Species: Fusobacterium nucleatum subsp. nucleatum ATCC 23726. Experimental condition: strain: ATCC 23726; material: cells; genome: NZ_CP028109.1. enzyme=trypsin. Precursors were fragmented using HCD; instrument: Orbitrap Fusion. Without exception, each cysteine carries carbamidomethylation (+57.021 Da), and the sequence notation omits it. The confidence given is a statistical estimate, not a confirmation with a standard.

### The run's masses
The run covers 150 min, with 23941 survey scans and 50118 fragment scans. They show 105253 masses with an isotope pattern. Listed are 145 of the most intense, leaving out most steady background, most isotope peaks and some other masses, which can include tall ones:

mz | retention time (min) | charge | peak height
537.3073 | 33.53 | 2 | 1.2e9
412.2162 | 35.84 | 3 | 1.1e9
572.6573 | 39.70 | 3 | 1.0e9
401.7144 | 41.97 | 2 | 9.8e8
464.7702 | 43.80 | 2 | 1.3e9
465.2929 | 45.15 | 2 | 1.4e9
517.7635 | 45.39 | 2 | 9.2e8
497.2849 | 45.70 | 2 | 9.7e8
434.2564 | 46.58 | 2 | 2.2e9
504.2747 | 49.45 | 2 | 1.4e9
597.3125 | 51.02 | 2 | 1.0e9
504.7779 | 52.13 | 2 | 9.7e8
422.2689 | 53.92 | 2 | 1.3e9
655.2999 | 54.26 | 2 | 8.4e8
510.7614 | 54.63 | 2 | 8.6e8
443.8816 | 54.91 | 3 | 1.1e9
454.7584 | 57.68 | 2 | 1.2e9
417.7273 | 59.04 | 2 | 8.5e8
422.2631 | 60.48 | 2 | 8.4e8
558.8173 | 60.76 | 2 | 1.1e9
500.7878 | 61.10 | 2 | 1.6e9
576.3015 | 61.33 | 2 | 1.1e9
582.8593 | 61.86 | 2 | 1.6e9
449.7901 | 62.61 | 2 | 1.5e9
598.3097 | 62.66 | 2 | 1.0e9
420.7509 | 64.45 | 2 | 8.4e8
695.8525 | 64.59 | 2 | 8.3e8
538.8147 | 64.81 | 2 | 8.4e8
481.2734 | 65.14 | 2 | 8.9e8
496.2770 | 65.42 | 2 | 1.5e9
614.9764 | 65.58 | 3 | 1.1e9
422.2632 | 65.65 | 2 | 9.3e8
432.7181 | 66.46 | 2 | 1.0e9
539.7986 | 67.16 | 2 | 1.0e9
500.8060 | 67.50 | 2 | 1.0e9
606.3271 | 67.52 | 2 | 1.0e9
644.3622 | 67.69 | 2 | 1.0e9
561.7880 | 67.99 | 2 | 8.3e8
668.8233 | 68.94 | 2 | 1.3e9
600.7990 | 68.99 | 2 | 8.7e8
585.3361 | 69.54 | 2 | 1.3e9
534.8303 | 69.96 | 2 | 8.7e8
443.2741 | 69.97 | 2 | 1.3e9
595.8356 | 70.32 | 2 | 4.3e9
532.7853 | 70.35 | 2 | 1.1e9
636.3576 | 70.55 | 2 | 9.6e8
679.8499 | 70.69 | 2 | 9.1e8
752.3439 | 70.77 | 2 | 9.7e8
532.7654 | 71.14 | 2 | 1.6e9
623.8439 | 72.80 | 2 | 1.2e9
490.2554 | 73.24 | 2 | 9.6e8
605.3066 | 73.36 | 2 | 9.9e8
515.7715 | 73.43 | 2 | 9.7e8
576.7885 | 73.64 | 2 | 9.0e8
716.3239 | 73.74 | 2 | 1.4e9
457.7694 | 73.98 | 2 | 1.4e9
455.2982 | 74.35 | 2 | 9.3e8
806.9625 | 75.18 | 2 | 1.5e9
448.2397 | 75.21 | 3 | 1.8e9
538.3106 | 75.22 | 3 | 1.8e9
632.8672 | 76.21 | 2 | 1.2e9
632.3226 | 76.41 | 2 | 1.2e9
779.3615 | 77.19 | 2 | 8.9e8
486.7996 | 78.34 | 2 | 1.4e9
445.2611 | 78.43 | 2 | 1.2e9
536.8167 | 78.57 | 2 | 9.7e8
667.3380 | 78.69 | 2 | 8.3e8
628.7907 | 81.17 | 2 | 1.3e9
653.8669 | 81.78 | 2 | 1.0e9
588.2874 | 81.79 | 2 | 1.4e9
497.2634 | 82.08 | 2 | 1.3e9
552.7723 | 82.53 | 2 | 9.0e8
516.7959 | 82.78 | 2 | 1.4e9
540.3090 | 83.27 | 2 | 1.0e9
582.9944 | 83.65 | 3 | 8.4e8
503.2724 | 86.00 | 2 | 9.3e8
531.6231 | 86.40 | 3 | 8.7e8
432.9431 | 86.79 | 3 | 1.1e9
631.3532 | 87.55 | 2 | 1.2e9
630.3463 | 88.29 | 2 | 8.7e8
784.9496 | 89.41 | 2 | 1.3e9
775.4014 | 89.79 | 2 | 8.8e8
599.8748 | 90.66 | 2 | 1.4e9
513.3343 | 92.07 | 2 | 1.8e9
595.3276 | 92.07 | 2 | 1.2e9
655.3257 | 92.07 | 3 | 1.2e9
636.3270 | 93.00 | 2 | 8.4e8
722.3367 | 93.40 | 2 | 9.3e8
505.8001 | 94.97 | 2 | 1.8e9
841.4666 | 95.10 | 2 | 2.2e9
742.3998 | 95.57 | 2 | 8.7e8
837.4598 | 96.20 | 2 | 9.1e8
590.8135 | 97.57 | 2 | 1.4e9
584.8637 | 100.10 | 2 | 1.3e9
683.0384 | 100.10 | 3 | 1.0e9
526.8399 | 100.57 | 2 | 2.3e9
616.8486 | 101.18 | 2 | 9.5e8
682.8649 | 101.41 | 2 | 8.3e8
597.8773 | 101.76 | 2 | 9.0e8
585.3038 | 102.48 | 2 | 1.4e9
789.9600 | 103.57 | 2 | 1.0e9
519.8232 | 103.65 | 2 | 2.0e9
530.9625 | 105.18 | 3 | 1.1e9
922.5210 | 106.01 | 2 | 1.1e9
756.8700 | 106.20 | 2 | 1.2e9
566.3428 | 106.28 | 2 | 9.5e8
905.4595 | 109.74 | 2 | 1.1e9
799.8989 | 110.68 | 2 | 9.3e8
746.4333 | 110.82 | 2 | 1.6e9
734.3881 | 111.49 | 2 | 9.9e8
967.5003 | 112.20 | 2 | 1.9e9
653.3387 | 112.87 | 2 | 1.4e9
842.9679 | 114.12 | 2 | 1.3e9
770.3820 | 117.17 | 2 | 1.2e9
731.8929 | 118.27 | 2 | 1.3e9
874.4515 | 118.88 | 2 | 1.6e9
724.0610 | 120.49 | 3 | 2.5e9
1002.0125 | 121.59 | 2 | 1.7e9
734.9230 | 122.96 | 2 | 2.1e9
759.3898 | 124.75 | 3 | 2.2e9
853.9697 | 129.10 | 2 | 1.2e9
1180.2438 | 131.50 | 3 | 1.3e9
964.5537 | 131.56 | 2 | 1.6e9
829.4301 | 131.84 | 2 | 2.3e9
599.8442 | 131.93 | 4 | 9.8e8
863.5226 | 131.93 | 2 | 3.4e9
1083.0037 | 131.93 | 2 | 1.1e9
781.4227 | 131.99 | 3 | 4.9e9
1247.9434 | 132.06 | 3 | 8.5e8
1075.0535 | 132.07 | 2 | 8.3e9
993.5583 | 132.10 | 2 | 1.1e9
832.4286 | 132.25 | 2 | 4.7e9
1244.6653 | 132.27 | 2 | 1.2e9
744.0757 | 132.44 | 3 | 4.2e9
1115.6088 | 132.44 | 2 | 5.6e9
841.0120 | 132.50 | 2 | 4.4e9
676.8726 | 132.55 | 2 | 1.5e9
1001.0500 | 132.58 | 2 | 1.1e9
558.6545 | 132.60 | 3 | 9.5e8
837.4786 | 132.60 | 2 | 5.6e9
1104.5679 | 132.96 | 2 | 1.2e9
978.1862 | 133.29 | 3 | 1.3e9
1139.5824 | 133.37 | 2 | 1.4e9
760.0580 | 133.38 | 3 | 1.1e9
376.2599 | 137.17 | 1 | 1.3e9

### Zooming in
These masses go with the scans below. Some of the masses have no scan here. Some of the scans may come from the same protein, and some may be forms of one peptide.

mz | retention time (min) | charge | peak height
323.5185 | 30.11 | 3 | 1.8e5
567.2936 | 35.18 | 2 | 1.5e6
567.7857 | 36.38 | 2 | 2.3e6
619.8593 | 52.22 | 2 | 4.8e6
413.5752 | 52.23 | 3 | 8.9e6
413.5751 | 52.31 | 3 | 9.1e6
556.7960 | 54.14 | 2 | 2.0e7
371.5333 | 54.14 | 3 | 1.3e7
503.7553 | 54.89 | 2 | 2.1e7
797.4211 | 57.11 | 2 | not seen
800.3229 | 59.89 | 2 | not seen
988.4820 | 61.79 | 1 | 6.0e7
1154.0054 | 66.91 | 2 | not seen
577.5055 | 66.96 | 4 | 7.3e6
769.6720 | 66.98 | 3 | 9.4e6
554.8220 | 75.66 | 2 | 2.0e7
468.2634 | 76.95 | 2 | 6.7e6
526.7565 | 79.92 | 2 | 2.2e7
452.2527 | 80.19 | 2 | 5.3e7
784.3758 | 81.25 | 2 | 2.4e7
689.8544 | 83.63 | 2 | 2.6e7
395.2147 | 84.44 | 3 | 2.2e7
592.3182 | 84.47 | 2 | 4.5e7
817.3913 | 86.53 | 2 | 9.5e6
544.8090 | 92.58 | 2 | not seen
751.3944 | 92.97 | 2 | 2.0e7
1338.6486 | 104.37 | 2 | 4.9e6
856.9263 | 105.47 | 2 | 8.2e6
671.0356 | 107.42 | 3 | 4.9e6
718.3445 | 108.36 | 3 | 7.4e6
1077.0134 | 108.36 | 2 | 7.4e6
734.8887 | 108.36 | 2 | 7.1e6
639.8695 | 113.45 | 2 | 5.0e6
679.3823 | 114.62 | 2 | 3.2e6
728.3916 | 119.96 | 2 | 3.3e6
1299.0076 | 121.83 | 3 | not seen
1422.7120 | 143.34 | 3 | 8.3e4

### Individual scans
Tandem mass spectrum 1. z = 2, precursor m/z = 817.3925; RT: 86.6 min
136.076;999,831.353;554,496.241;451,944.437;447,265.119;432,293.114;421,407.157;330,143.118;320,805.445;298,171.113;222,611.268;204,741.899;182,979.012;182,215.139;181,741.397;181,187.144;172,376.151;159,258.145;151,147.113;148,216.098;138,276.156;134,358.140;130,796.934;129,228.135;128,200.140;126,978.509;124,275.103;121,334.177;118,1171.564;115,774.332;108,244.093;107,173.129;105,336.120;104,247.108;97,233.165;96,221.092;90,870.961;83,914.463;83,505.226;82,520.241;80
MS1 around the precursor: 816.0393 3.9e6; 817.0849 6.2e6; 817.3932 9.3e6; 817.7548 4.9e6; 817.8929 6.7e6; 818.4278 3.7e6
Peptide candidates:
- AVYENILGYDGYEK [high, 99%]
Protein: Dihydrodipicolinate synthetase family (dapA, D5RB61)
Fragment matches: 147.113: y1, 276.156: y2, 496.241: y4, 611.268: y5, 774.332: y6, 831.353: y7, 944.437: y8, 1171.564: y10, 171.113: b2, 334.177: b3, 258.145: y2-H2O, 143.118: a2, 200.140: int. NI-CO, 216.098: int. EN-CO, 221.092: int. GY, 228.135: int. NI, 244.093: int. EN, 265.119: int. YE-CO, 275.103: int. YE-H2O, 293.114: int. YE, 336.120: int. GYD, 407.157: int. YEN, 520.241: int. YENI, 136.076: immonium Y

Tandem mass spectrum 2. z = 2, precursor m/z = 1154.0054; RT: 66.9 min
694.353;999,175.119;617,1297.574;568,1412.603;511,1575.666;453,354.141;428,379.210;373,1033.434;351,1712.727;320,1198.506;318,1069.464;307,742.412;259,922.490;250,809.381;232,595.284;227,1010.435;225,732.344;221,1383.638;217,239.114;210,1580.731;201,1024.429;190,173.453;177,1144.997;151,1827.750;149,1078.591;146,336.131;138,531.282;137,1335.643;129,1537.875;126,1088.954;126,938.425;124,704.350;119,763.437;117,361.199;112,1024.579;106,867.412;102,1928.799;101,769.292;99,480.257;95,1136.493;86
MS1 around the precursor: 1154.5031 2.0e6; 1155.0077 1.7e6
Peptide candidates:
- LQHTDHYDVEMEDYQIDR [high, 99%]
Protein: HutD-family protein (HMPREF0397_2037, D5RFQ2)
Fragment matches: 175.119: y1, 694.353: y5, 809.381: y6, 938.425: y7, 1069.464: y8, 1198.506: y9, 1297.574: y10, 1412.603: y11, 1575.666: y12, 1712.727: y13, 1827.750: y14, 1928.799: y15, 1033.434: y16(2+), 379.210: b3, 480.257: b4, 595.284: b5, 732.344: b6, 1010.435: b8, 1024.429: y16-H2O(2+), 1088.954: y17-NH3(2+), 361.199: b3-H2O, 704.350: a6, 1144.997: precursor-H2O(2+), 239.114: int. HT, 336.131: int. HTD-H2O, 354.141: int. HTD

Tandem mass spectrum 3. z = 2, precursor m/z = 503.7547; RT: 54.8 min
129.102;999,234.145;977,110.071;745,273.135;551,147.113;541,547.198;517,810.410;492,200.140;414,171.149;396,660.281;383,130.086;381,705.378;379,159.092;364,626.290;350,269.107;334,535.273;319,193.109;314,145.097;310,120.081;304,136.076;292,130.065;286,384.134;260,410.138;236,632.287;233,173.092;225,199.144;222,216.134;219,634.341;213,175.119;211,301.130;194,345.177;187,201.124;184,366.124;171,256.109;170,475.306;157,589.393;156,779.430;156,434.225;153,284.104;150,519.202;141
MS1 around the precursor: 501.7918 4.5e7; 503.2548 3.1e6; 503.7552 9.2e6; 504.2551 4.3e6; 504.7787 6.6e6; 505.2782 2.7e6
Peptide candidates:
- HMDYLISK [high, 98%]
Protein: Dihydrodipicolinate synthetase family (dapA, D5RB61)
Fragment matches: 147.113: y1, 234.145: y2, 269.107: b2, 384.134: b3, 547.198: b4, 660.281: b5, 129.102: y1-H2O, 130.086: y1-NH3, 216.134: y2-H2O, 366.124: b3-H2O, 519.202: a4, 632.287: a5, 410.138: int. MDY, 110.071: immonium H, 136.076: immonium Y
Another precursor seems to contribute: NWAVTAESK [z=2] - 301.130: b2, 434.225: y4, 535.273: y5, 634.341: y6, 705.378: y7

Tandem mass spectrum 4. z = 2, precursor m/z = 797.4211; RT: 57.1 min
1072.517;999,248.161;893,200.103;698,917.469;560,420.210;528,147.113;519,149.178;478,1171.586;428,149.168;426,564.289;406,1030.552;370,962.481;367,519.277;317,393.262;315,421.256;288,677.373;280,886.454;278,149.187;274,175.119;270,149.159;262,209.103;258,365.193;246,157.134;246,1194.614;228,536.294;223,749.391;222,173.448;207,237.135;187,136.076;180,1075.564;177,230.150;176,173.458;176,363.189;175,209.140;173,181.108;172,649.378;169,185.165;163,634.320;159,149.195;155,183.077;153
Peptide candidates:
- AQLNHIGNNIVGDTK [low, 50%]
- AQLNHLGNNIVGDTK [low, 50%]
Protein: Pseudouridine synthase, RluA family (HMPREF0397_0161, D5RAC6)
Fragment matches, assuming the first: 147.113: y1, 248.161: y2, 363.189: y3, 420.210: y4, 519.277: y5, 917.469: y9, 1030.552: y10, 200.103: b2, 564.289: b5, 677.373: b6, 962.481: b9, 1075.564: b10, 230.150: y2-H2O, 365.193: y7-NH3(2+), 183.077: b2-NH3, 536.294: a5, 649.378: a6
Another precursor seems to contribute: VLAHVGEHAEVAGFR [z=2] - 175.119: y1, 421.256: b4, 749.391: y7, 886.454: y8, 1072.517: y10, 1171.586: y11

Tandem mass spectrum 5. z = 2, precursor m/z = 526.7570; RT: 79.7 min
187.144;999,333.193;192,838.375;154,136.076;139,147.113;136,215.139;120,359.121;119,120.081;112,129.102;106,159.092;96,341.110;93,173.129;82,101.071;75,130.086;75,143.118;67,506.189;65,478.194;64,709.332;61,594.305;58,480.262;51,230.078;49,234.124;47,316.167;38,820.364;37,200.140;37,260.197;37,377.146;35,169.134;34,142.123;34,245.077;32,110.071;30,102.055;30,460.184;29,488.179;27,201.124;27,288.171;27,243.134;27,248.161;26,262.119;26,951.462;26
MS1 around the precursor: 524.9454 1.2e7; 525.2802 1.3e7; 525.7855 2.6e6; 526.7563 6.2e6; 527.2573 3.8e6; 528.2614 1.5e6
Peptide candidates:
- DECLALGFK [very low, 35%]
- other [medium, 65%]
Protein: Uncharacterized protein (HMPREF0397_0737, D5RC02), if the peptide is right
Fragment matches: 147.113: y1, 245.077: b2, 129.102: y1-H2O, 130.086: y1-NH3, 333.193: y3-H2O, 102.055: immonium E, 120.081: immonium F

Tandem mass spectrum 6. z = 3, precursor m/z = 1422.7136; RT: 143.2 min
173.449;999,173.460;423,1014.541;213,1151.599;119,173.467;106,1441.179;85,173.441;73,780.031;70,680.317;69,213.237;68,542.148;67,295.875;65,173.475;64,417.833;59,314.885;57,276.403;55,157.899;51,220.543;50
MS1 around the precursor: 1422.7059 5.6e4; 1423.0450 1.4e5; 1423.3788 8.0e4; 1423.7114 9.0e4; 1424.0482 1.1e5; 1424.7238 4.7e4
Peptide candidates: unknown

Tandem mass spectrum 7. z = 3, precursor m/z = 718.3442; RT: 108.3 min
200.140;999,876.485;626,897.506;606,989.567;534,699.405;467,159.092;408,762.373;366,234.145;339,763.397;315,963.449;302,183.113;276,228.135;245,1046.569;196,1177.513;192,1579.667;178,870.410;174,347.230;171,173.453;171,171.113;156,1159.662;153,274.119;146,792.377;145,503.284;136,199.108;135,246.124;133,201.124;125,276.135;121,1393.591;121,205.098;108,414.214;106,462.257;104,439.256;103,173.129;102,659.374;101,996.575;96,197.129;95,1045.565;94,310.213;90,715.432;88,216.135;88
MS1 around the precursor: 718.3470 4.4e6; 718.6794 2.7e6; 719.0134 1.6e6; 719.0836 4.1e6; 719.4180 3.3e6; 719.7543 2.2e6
Peptide candidates:
- NLWTDIRDEAFSNEDLSK [fairly high, 90%]
Protein: Uncharacterized protein (HMPREF0397_0737, D5RC02)
Fragment matches: 234.145: y2, 347.230: y3, 462.257: y4, 792.377: y7, 762.373: y13(2+), 870.410: y15(2+), 963.449: y16(2+), 228.135: b2, 414.214: b3, 216.135: y2-H2O, 200.140: a2, 159.092: immonium W
Another precursor seems to contribute: KISEASFIIVAVPTPVLENK [z=3] - 503.284: y4, 699.405: y6, 763.397: b7, 876.485: b8, 897.506: y8, 989.567: b9, 996.575: y9

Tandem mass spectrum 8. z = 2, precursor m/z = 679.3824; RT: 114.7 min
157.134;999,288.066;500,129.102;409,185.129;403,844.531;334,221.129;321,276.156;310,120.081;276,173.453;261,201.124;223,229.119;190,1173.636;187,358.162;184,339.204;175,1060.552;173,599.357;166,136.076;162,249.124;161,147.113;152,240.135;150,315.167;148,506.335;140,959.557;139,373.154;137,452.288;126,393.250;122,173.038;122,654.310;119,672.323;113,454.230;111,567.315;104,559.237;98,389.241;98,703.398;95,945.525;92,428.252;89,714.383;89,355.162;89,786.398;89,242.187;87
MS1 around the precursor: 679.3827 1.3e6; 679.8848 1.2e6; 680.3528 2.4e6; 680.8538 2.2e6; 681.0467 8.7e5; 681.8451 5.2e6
Peptide candidates:
- AILDEINSLIKE [high, 99%]
Protein: Hydrid cluster protein-associated redox disulfide domain protein (HMPREF0397_0648, D5RBR3)
Fragment matches: 276.156: y2, 389.241: y3, 703.398: y6, 945.525: y8, 1060.552: y9, 1173.636: y10, 185.129: b2, 157.134: a2, 315.167: int. INS, 358.162: int. LDE, 428.252: int. INSL

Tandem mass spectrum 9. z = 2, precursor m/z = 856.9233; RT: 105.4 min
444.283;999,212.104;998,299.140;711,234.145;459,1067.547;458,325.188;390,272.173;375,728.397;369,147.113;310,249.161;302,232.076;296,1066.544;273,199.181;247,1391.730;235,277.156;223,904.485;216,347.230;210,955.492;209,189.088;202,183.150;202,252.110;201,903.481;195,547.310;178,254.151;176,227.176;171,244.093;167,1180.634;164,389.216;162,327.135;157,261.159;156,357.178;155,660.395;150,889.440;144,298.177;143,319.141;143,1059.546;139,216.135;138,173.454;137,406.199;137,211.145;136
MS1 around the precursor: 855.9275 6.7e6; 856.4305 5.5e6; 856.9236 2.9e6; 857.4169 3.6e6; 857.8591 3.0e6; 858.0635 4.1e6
Peptide candidates:
- YYGNFLFNSYPISK [fairly high, 90%]
Protein: Leucine-rich repeat domain-containing protein (HMPREF0397_1019, D5RCT4)
Fragment matches: 147.113: y1, 234.145: y2, 347.230: y3, 444.283: y4, 955.492: y8, 327.135: b2, 216.135: y2-H2O, 299.140: a2, 298.177: int. PIS, 319.141: int. GNF
Another precursor seems to contribute: TSMPNIYNELAETVK [z=2] - 189.088: b2, 547.310: y5, 660.395: y6, 903.481: y8, 1066.544: y9

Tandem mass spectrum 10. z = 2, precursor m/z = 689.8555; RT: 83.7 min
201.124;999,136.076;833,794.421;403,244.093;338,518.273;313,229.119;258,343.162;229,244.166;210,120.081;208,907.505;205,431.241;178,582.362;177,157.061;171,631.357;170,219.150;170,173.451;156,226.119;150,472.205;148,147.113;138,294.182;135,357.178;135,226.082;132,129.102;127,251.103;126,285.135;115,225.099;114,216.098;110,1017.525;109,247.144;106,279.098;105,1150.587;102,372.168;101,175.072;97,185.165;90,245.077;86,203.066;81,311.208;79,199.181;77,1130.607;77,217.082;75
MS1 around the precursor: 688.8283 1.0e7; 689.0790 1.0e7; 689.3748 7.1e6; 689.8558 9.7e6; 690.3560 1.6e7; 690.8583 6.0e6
Peptide candidates:
- DINEIYISHFK [high, 99%]
Protein: Capsule polysaccharide biosynthesis protein (HMPREF0397_1949, D5RFG4)
Fragment matches: 147.113: y1, 294.182: y2, 431.241: y3, 518.273: y4, 631.357: y5, 794.421: y6, 907.505: y7, 1150.587: y9, 229.119: b2, 343.162: b3, 472.205: b4, 129.102: y1-H2O, 201.124: a2, 216.098: int. NE-CO, 225.099: int. SH, 226.082: int. NE-H2O, 244.093: int. NE, 285.135: int. HF, 357.178: int. INE, 372.168: int. SHF, 120.081: immonium F, 136.076: immonium Y

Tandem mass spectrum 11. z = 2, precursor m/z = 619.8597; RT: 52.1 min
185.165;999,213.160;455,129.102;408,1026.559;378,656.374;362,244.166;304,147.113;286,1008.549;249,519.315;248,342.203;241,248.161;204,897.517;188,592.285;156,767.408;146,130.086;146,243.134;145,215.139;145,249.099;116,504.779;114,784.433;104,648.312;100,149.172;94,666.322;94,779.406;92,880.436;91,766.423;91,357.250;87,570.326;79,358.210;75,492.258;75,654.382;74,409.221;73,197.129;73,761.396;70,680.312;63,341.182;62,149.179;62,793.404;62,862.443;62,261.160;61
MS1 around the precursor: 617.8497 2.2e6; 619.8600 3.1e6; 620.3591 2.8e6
Peptide candidates:
- VIEIQHGTITK [high, 99%]
Protein: Capsule polysaccharide biosynthesis protein (HMPREF0397_1949, D5RFG4)
Fragment matches: 147.113: y1, 248.161: y2, 519.315: y5, 656.374: y6, 784.433: y7, 897.517: y8, 1026.559: y9, 570.326: y10(2+), 213.160: b2, 342.203: b3, 129.102: y1-H2O, 130.086: y1-NH3, 766.423: y7-H2O, 767.408: y7-NH3, 1008.549: y9-H2O, 504.779: y9-H2O(2+), 185.165: a2, 197.129: int. TI-H2O, 215.139: int. TI, 243.134: int. IE, 409.221: int. HGTI

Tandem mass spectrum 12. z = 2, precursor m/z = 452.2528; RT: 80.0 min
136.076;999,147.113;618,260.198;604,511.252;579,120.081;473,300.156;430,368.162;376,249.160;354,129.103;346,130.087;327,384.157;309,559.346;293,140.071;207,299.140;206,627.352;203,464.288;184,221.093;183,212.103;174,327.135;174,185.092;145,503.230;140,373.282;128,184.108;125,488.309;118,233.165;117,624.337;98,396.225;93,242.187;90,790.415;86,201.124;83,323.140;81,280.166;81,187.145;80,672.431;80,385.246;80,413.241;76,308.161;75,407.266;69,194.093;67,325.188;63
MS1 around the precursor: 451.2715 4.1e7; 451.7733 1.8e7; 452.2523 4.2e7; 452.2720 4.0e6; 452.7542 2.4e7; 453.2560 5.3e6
Peptide candidates:
- IYYGFIK [high, 99%]
Protein: HutD-family protein (HMPREF0397_2037, D5RFQ2)
Fragment matches: 147.113: y1, 260.198: y2, 407.266: y3, 464.288: y4, 627.352: y5, 790.415: y6, 129.103: y1-H2O, 130.087: y1-NH3, 242.187: y2-H2O, 249.160: a2, 221.093: int. YG, 299.140: int. YY-CO, 327.135: int. YY, 368.162: int. YGF, 384.157: int. YYG, 120.081: immonium F, 136.076: immonium Y
Another precursor seems to contribute: QTIADILK [z=2] - 373.282: y3, 488.309: y4, 559.346: y5, 672.431: y6

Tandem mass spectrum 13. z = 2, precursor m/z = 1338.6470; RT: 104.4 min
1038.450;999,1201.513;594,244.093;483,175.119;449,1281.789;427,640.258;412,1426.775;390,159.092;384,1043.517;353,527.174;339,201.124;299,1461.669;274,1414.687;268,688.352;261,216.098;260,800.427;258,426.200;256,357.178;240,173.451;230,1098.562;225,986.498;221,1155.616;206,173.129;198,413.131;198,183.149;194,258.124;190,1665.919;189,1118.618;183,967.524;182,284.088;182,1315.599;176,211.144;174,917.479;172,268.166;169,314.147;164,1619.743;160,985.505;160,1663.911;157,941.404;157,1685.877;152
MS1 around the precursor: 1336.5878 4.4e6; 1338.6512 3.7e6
Peptide candidates:
- VSVWAGGTTNEIFIYPENSSYADR [low, 60%]
- other [low, 40%]
Protein: HutD-family protein (HMPREF0397_2037, D5RFQ2), if the peptide is right
Fragment matches: 175.119: y1, 941.404: y8, 1038.450: y9, 1201.513: y10, 1461.669: y12, 268.166: b3-H2O, 216.098: int. GGT, 357.178: int. NEI, 159.092: immonium W

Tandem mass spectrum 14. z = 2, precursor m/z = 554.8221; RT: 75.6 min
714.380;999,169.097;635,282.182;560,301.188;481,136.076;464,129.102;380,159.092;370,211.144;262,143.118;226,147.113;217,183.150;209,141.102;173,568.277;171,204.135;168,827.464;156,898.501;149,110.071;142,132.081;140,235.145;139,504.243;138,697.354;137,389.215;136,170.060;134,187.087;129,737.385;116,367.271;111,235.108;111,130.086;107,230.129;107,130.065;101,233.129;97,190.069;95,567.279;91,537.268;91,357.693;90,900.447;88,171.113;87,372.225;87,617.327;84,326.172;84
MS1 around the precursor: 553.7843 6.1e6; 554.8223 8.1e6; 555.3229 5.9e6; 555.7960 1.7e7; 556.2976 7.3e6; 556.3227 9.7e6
Peptide candidates:
- LPALPLDNQK [high, 99%]
Protein: Dihydrodipicolinate synthetase family (dapA, D5RB61)
Fragment matches: 147.113: y1, 389.215: y3, 504.243: y4, 617.327: y5, 714.380: y6, 357.693: y6(2+), 827.464: y7, 898.501: y8, 211.144: b2, 282.182: b3, 129.102: y1-H2O, 130.086: y1-NH3, 697.354: y6-NH3, 183.150: a2, 326.172: int. PLD, 568.277: int. PLDNQ

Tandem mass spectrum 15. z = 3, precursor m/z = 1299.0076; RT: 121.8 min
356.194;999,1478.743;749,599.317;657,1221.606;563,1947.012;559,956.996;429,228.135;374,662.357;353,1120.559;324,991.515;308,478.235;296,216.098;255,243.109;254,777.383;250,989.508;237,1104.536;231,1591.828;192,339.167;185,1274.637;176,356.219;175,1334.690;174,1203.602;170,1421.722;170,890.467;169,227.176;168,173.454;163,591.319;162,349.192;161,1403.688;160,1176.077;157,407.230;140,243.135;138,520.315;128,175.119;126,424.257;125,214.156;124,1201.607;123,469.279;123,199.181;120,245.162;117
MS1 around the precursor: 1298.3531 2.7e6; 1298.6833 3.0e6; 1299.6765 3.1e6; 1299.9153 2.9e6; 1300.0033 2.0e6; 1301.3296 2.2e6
Peptide candidates: no confident match

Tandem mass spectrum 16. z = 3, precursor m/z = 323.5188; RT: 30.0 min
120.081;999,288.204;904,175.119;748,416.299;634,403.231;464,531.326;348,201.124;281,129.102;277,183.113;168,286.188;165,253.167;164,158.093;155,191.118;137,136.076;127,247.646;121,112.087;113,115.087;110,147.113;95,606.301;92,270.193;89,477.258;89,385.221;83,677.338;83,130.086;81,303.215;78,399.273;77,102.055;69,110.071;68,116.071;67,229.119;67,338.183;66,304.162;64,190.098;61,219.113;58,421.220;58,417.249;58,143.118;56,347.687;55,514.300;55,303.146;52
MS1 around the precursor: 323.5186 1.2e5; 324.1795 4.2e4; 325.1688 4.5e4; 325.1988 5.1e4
Peptide candidates: no peptide assigned

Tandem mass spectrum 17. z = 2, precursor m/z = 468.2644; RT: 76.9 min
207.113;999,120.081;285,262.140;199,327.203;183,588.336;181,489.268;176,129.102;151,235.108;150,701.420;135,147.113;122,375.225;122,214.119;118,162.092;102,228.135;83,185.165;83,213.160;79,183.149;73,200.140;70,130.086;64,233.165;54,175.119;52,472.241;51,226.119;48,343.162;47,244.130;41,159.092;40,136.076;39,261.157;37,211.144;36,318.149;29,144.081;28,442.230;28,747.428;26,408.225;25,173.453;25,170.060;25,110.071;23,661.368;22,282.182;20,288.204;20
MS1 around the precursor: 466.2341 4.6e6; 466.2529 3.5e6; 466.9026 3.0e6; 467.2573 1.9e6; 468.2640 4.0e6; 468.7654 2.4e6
Peptide candidates:
- SFIVNLDK [high, 99%]
Protein: LytTr DNA-binding domain protein (ypdB, D5RAY8)
Fragment matches: 147.113: y1, 262.140: y2, 375.225: y3, 489.268: y4, 588.336: y5, 701.420: y6, 235.108: b2, 129.102: y1-H2O, 130.086: y1-NH3, 244.130: y2-H2O, 472.241: y4-NH3, 207.113: a2, 185.165: int. IV-CO, 200.140: int. NL-CO, 213.160: int. IV, 214.119: int. VN, 228.135: int. NL, 327.203: int. IVN, 343.162: int. NLD, 442.230: int. VNLD, 120.081: immonium F

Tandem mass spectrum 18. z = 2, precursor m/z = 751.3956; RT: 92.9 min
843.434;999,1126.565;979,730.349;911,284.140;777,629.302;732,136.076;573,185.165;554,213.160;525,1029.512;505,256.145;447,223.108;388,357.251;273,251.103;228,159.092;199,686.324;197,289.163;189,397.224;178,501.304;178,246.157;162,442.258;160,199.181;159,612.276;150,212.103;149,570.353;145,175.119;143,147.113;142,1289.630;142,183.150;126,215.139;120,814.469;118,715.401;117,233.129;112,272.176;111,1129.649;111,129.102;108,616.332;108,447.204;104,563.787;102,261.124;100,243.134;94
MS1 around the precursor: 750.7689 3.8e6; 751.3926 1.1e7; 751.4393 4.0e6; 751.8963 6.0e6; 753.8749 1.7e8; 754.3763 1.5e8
Peptide candidates:
- IVYPWITPNENR [high, 99%]
Protein: Capsule polysaccharide biosynthesis protein (HMPREF0397_1949, D5RFG4)
Fragment matches: 175.119: y1, 289.163: y2, 629.302: y5, 730.349: y6, 843.434: y7, 1029.512: y8, 1126.565: y9, 563.787: y9(2+), 1289.630: y10, 213.160: b2, 612.276: y5-NH3, 185.165: a2, 212.103: int. PN, 215.139: int. IT, 233.129: int. YP-CO, 256.145: int. PW-CO, 261.124: int. YP, 284.140: int. PW, 397.224: int. PWI, 447.204: int. YPW, 136.076: immonium Y, 159.092: immonium W

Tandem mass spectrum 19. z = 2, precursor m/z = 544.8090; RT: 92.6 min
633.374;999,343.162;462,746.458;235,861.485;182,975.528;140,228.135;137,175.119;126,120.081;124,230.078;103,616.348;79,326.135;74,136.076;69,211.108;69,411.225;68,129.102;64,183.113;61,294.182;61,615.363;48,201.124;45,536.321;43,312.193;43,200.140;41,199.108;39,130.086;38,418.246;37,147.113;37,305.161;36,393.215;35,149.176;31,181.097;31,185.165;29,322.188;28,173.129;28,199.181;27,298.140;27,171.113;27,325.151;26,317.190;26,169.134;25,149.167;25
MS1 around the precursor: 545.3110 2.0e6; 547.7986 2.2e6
Peptide candidates:
- INDIPTLFR [high, 99%]
Protein: Leucine-rich repeat domain-containing protein (HMPREF0397_1019, D5RCT4)
Fragment matches: 175.119: y1, 322.188: y2, 536.321: y4, 633.374: y5, 317.190: y5(2+), 746.458: y6, 861.485: y7, 975.528: y8, 228.135: b2, 343.162: b3, 305.161: y2-NH3, 418.246: y3-NH3, 615.363: y5-H2O, 616.348: y5-NH3, 211.108: b2-NH3, 325.151: b3-H2O, 326.135: b3-NH3, 200.140: a2, 171.113: int. PT-CO, 181.097: int. PT-H2O, 199.108: int. PT, 230.078: int. ND, 294.182: int. IPT-H2O, 312.193: int. IPT, 120.081: immonium F

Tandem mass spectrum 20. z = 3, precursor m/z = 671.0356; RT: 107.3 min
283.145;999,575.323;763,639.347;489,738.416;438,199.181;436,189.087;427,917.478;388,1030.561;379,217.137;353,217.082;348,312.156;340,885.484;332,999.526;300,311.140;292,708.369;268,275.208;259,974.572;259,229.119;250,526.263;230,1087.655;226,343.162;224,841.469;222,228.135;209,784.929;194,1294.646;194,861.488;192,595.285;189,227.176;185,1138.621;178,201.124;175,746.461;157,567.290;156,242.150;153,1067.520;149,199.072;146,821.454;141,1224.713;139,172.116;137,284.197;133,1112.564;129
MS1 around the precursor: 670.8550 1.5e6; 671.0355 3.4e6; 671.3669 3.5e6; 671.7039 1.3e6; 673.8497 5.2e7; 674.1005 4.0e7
Peptide candidates:
- DTIIDQTHLIDMLNIKK [high, 99%]
Protein: Dihydrodipicolinate synthetase family (dapA, D5RB61)
Fragment matches: 275.208: y2, 746.461: y6, 861.488: y7, 974.572: y8, 1087.655: y9, 1224.713: y10, 784.929: y13(2+), 841.469: y14(2+), 217.082: b2, 199.072: b2-H2O, 312.156: b3-H2O, 189.087: a2
Another precursor seems to contribute: LDLNFVIYTSR [z=2] - 229.119: b2, 526.263: y4, 639.347: y5, 738.416: y6, 885.484: y7, 999.526: y8

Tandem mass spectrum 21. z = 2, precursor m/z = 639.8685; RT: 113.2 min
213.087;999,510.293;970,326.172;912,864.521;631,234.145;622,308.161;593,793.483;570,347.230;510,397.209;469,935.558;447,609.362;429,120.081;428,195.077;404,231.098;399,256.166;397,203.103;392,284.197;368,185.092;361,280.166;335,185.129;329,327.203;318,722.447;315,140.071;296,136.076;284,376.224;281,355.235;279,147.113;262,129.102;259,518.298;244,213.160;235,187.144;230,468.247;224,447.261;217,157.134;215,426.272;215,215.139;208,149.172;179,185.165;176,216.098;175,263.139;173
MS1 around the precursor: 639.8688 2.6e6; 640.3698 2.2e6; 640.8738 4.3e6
Peptide candidates:
- ETLAAALVYLSK [high, 99%]
Protein: Uncharacterized protein (HMPREF0397_0737, D5RC02)
Fragment matches: 147.113: y1, 234.145: y2, 347.230: y3, 510.293: y4, 609.362: y5, 722.447: y6, 793.483: y7, 864.521: y8, 935.558: y9, 231.098: b2, 129.102: y1-H2O, 213.087: b2-H2O, 326.172: b3-H2O, 397.209: b4-H2O, 468.247: b5-H2O, 203.103: a2, 157.134: int. LA-CO, 185.129: int. LA, 185.165: int. LV-CO, 187.144: int. TL-CO, 213.160: int. LV, 215.139: int. TL, 256.166: int. LAA, 263.139: int. VY, 284.197: int. ALV, 327.203: int. LAAA, 355.235: int. AALV, 376.224: int. LVY, 447.261: int. ALVY, 136.076: immonium Y

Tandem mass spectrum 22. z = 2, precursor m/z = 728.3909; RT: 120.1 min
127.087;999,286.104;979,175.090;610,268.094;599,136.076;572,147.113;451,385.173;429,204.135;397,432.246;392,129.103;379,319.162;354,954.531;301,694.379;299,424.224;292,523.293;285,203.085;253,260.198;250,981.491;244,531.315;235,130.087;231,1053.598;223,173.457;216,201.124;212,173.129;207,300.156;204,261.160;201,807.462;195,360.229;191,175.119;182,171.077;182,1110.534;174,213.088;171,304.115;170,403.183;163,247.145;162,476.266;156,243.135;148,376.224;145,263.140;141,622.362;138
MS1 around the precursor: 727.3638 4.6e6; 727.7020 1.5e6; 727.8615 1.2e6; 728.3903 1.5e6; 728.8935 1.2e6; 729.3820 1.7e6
Peptide candidates:
- DSTVVFLYVIDGK [high, 99%]
Protein: HutD-family protein (HMPREF0397_2037, D5RFQ2)
Fragment matches: 147.113: y1, 204.135: y2, 319.162: y3, 432.246: y4, 531.315: y5, 694.379: y6, 807.462: y7, 954.531: y8, 1053.598: y9, 304.115: b3, 403.183: b4, 129.103: y1-H2O, 130.087: y1-NH3, 286.104: b3-H2O, 385.173: b4-H2O, 173.129: int. TV-CO, 201.124: int. TV, 247.145: int. VF, 261.160: int. FL, 263.140: int. YV, 360.229: int. VFL, 376.224: int. LYV, 424.224: int. FLY, 523.293: int. VFLY, 136.076: immonium Y

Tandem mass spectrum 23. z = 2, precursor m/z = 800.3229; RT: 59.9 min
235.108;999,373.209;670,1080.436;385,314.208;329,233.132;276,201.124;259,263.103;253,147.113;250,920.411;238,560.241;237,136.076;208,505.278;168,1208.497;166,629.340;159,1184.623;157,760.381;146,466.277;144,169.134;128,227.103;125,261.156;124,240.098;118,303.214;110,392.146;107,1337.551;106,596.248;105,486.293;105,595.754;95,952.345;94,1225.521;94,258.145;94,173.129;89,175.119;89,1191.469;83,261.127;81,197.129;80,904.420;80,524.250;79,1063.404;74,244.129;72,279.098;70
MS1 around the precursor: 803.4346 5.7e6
Peptide candidates:
- DFEQCCMYYRK [high, 99%]
Protein: Dihydrodipicolinate synthetase family (dapA, D5RB61)
Fragment matches: 147.113: y1, 303.214: y2, 466.277: y3, 629.340: y4, 760.381: y5, 920.411: y6, 1080.436: y7, 1208.497: y8, 1337.551: y9, 263.103: b2, 392.146: b3, 1191.469: y8-NH3, 235.108: a2, 136.076: immonium Y

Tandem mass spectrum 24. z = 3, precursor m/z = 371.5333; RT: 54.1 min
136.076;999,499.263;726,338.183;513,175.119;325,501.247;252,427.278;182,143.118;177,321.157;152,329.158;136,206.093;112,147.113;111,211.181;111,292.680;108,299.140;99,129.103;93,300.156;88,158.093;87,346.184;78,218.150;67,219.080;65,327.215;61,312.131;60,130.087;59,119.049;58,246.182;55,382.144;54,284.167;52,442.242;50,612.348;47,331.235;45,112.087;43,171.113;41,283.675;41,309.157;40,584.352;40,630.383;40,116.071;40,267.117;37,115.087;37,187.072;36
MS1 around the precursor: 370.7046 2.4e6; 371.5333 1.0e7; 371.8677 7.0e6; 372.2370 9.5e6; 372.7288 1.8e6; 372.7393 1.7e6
Peptide candidates:
- GIRGDLYYR [high, 99%]
Protein: HutD-family protein (HMPREF0397_2037, D5RFQ2)
Fragment matches: 175.119: y1, 338.183: y2, 501.247: y3, 171.113: b2, 327.215: b3, 499.263: b5, 612.348: b6, 158.093: y1-NH3, 321.157: y2-NH3, 143.118: a2, 584.352: a6, 329.158: int. RGD, 442.242: int. IRGD, 112.087: immonium R-NH3, 136.076: immonium Y

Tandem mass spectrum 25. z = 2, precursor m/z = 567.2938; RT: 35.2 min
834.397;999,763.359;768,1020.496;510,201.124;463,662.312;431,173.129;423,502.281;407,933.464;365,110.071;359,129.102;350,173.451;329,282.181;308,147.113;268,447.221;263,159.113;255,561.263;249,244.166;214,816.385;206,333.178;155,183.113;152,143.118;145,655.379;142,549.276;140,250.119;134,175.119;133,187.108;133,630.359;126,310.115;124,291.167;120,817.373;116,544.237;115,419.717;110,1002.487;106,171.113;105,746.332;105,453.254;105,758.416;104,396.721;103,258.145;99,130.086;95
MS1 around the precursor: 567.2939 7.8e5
Peptide candidates:
- ISVATTNNGEK [high, 99%]
Protein: HutD-family protein (HMPREF0397_2037, D5RFQ2)
Fragment matches: 147.113: y1, 333.178: y3, 447.221: y4, 561.263: y5, 662.312: y6, 763.359: y7, 834.397: y8, 933.464: y9, 1020.496: y10, 201.124: b2, 129.102: y1-H2O, 130.086: y1-NH3, 258.145: y2-H2O, 544.237: y5-NH3, 746.332: y7-NH3, 816.385: y8-H2O, 817.373: y8-NH3, 1002.487: y10-H2O, 183.113: b2-H2O, 282.181: b3-H2O, 173.129: a2, 143.118: int. VA-CO, 159.113: int. SV-CO, 171.113: int. VA, 187.108: int. SV

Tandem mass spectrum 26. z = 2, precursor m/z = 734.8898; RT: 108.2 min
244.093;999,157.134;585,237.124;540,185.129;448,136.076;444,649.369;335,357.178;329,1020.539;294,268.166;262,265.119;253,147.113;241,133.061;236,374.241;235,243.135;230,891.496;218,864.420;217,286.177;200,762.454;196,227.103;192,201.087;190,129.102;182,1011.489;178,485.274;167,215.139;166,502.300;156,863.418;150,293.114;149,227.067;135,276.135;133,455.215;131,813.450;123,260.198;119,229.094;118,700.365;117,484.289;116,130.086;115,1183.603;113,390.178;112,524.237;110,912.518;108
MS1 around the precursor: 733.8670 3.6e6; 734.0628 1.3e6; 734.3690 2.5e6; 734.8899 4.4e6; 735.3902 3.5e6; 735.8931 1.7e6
Peptide candidates:
- ALTYEELFQNIK [high, 99%]
Protein: Uncharacterized protein (HMPREF0397_0737, D5RC02)
Fragment matches: 147.113: y1, 260.198: y2, 374.241: y3, 502.300: y4, 649.369: y5, 762.454: y6, 891.496: y7, 1020.539: y8, 1183.603: y9, 185.129: b2, 286.177: b3, 129.102: y1-H2O, 130.086: y1-NH3, 484.289: y4-H2O, 485.274: y4-NH3, 268.166: b3-H2O, 157.134: a2, 215.139: int. LT, 237.124: int. TY-CO, 243.135: int. EL, 265.119: int. TY, 276.135: int. FQ, 293.114: int. YE, 390.178: int. FQN, 136.076: immonium Y

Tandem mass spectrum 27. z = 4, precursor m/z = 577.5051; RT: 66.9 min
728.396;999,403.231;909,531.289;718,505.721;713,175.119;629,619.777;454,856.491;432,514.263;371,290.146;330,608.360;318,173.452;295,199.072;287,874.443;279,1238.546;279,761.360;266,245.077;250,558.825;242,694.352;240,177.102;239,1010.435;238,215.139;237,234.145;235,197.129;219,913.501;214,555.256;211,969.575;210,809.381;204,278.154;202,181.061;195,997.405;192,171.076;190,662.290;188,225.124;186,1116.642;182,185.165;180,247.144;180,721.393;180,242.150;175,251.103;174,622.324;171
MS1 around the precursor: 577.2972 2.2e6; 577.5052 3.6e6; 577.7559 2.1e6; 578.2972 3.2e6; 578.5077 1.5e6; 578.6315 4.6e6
Same neutral mass as scan 2, at another charge and at about the same time. Shared peaks include that scan's b8, y1, y5 and y6.
Peptide candidates:
- LQHTDHYDVEMEDYQIDR [high, 99%]
Protein: HutD-family protein (HMPREF0397_2037, D5RFQ2)
Fragment matches: 175.119: y1, 290.146: y2, 403.231: y3, 531.289: y4, 694.352: y5, 809.381: y6, 242.150: b2, 1010.435: b8, 505.721: b8(2+), 555.256: b9(2+), 1238.546: b10, 619.777: b10(2+), 514.263: y4-NH3, 225.124: b2-NH3, 245.077: int. ED

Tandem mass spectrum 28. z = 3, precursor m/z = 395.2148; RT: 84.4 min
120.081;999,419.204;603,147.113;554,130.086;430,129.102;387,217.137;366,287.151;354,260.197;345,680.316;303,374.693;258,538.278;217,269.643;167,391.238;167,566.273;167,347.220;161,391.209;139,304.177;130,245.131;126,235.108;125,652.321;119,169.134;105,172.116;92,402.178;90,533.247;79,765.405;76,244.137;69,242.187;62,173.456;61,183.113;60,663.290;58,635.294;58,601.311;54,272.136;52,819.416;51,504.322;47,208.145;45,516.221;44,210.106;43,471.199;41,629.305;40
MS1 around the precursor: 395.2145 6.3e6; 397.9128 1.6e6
Peptide candidates:
- FRDFNLMLK [high, 99%]
Protein: HutD-family protein (HMPREF0397_2037, D5RFQ2)
Fragment matches: 147.113: y1, 260.197: y2, 391.238: y3, 504.322: y4, 304.177: b2, 419.204: b3, 210.106: b3(2+), 566.273: b4, 680.316: b5, 129.102: y1-H2O, 130.086: y1-NH3, 242.187: y2-H2O, 287.151: b2-NH3, 402.178: b3-NH3, 663.290: b5-NH3, 391.209: a3, 538.278: a4, 652.321: a5, 217.137: int. LM-CO, 245.131: int. LM, 272.136: int. RD, 533.247: int. RDFN, 120.081: immonium F

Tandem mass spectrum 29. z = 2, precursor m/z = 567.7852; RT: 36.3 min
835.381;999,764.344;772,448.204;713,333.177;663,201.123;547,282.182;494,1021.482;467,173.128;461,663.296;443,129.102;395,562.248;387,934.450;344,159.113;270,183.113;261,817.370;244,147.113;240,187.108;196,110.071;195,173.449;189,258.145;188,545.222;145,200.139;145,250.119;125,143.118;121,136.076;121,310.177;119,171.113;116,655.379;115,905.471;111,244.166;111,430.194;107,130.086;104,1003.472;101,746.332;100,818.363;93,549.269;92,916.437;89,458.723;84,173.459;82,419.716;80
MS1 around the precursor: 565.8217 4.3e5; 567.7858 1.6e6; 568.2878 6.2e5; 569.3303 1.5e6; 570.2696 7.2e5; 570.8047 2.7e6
Compared with scan 25, the neutral mass is about 0.98 Da heavier. Shared peaks include that scan's b2, y1 and y3. Moved by the same mass: scan 25's y4 to 448.204, y5 to 562.248, y6 to 663.296, y7 to 764.344, y8 to 835.381.
Peptide candidates:
- ISVATTNN[Deamidated]GEK [high, 98%]
Protein: HutD-family protein (HMPREF0397_2037, D5RFQ2)
Fragment matches: 147.113: y1, 333.177: y3, 448.204: y4, 562.248: y5, 663.296: y6, 764.344: y7, 835.381: y8, 934.450: y9, 1021.482: y10, 201.123: b2, 129.102: y1-H2O, 130.086: y1-NH3, 258.145: y2-H2O, 430.194: y4-H2O, 545.222: y5-NH3, 746.332: y7-H2O, 817.370: y8-H2O, 916.437: y9-H2O, 458.723: y9-H2O(2+), 1003.472: y10-H2O, 183.113: b2-H2O, 282.182: b3-H2O, 173.128: a2, 143.118: int. VA-CO, 159.113: int. SV-CO, 171.113: int. VA, 187.108: int. SV

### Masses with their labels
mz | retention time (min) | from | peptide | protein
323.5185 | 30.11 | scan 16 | no label | -
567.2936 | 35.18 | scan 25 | ISVATTNNGEK | HutD-family protein (D5RFQ2)
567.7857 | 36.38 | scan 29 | ISVATTNN[Deamidated]GEK | HutD-family protein (D5RFQ2)
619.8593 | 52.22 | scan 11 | VIEIQHGTITK | Capsule polysaccharide biosynthesis protein (D5RFG4)
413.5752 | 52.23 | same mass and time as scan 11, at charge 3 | VIEIQHGTITK | Capsule polysaccharide biosynthesis protein (D5RFG4)
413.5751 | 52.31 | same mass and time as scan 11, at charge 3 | VIEIQHGTITK | Capsule polysaccharide biosynthesis protein (D5RFG4)
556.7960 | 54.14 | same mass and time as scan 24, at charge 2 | GIRGDLYYR | HutD-family protein (D5RFQ2)
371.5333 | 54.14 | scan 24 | GIRGDLYYR | HutD-family protein (D5RFQ2)
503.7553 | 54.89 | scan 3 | HMDYLISK | dapA
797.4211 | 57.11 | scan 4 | AQLNHIGNNIVGDTK (I or L uncertain) | Pseudouridine synthase, RluA family (D5RAC6)
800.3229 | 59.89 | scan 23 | DFEQCCMYYRK | dapA
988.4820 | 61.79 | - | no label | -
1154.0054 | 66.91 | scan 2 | LQHTDHYDVEMEDYQIDR | HutD-family protein (D5RFQ2)
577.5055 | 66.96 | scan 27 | LQHTDHYDVEMEDYQIDR | HutD-family protein (D5RFQ2)
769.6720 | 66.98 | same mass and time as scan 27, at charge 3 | LQHTDHYDVEMEDYQIDR | HutD-family protein (D5RFQ2)
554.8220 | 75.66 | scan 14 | LPALPLDNQK | dapA
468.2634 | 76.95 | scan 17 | SFIVNLDK | ypdB
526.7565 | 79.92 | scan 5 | DECLALGFK (only a guess) | Uncharacterized protein (D5RC02), if the peptide is right
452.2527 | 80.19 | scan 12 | IYYGFIK | HutD-family protein (D5RFQ2)
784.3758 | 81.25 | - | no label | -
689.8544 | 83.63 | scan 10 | DINEIYISHFK | Capsule polysaccharide biosynthesis protein (D5RFG4)
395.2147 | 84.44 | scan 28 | FRDFNLMLK | HutD-family protein (D5RFQ2)
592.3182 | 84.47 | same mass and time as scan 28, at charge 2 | FRDFNLMLK | HutD-family protein (D5RFQ2)
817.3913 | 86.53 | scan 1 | AVYENILGYDGYEK | dapA
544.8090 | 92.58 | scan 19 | INDIPTLFR | Leucine-rich repeat domain-containing protein (D5RCT4)
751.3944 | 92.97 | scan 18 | IVYPWITPNENR | Capsule polysaccharide biosynthesis protein (D5RFG4)
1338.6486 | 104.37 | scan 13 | VSVWAGGTTNEIFIYPENSSYADR (uncertain) | HutD-family protein (D5RFQ2), if the peptide is right
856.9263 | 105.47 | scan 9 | YYGNFLFNSYPISK | Leucine-rich repeat domain-containing protein (D5RCT4)
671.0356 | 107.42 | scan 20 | DTIIDQTHLIDMLNIKK | dapA
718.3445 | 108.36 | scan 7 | NLWTDIRDEAFSNEDLSK | Uncharacterized protein (D5RC02)
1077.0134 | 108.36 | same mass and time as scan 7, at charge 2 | NLWTDIRDEAFSNEDLSK | Uncharacterized protein (D5RC02)
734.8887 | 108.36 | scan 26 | ALTYEELFQNIK | Uncharacterized protein (D5RC02)
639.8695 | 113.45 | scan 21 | ETLAAALVYLSK | Uncharacterized protein (D5RC02)
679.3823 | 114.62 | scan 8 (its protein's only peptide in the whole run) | AILDEINSLIKE | Hydrid cluster protein-associated redox disulfide domain protein (D5RBR3) (rests on one peptide)
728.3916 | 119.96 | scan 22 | DSTVVFLYVIDGK | HutD-family protein (D5RFQ2)
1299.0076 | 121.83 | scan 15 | no label | -
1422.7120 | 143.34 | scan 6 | no label | -

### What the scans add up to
- Scans 1, 3, 14, 20 and 23: 5 peptides of Dihydrodipicolinate synthetase family (dapA, D5RB61). These scans cover residues 29-36, 165-181, 230-240 and 261-284 of its 298 residues.
- Scans 2, 12, 22, 24, 25, 27, 28 and 29: 6 peptides of HutD-family protein (HMPREF0397_2037, D5RFQ2). These scans cover residues 41-51, 73-90, 103-120, 133-145 and 175-181 of its 184 residues. Scan 13 may belong here too.
- Scans 7, 21 and 26: 3 peptides of Uncharacterized protein (HMPREF0397_0737, D5RC02). These scans cover residues 65-76, 174-185 and 232-249 of its 593 residues. Scan 5 may belong here too.
- Scans 9 and 19: 2 peptides of Leucine-rich repeat domain-containing protein (HMPREF0397_1019, D5RCT4). These scans cover residues 115-123 and 130-143 of its 483 residues.
- Scans 10, 11 and 18: 3 peptides of Capsule polysaccharide biosynthesis protein (HMPREF0397_1949, D5RFG4). These scans cover residues 125-136, 249-259 and 443-453 of its 470 residues.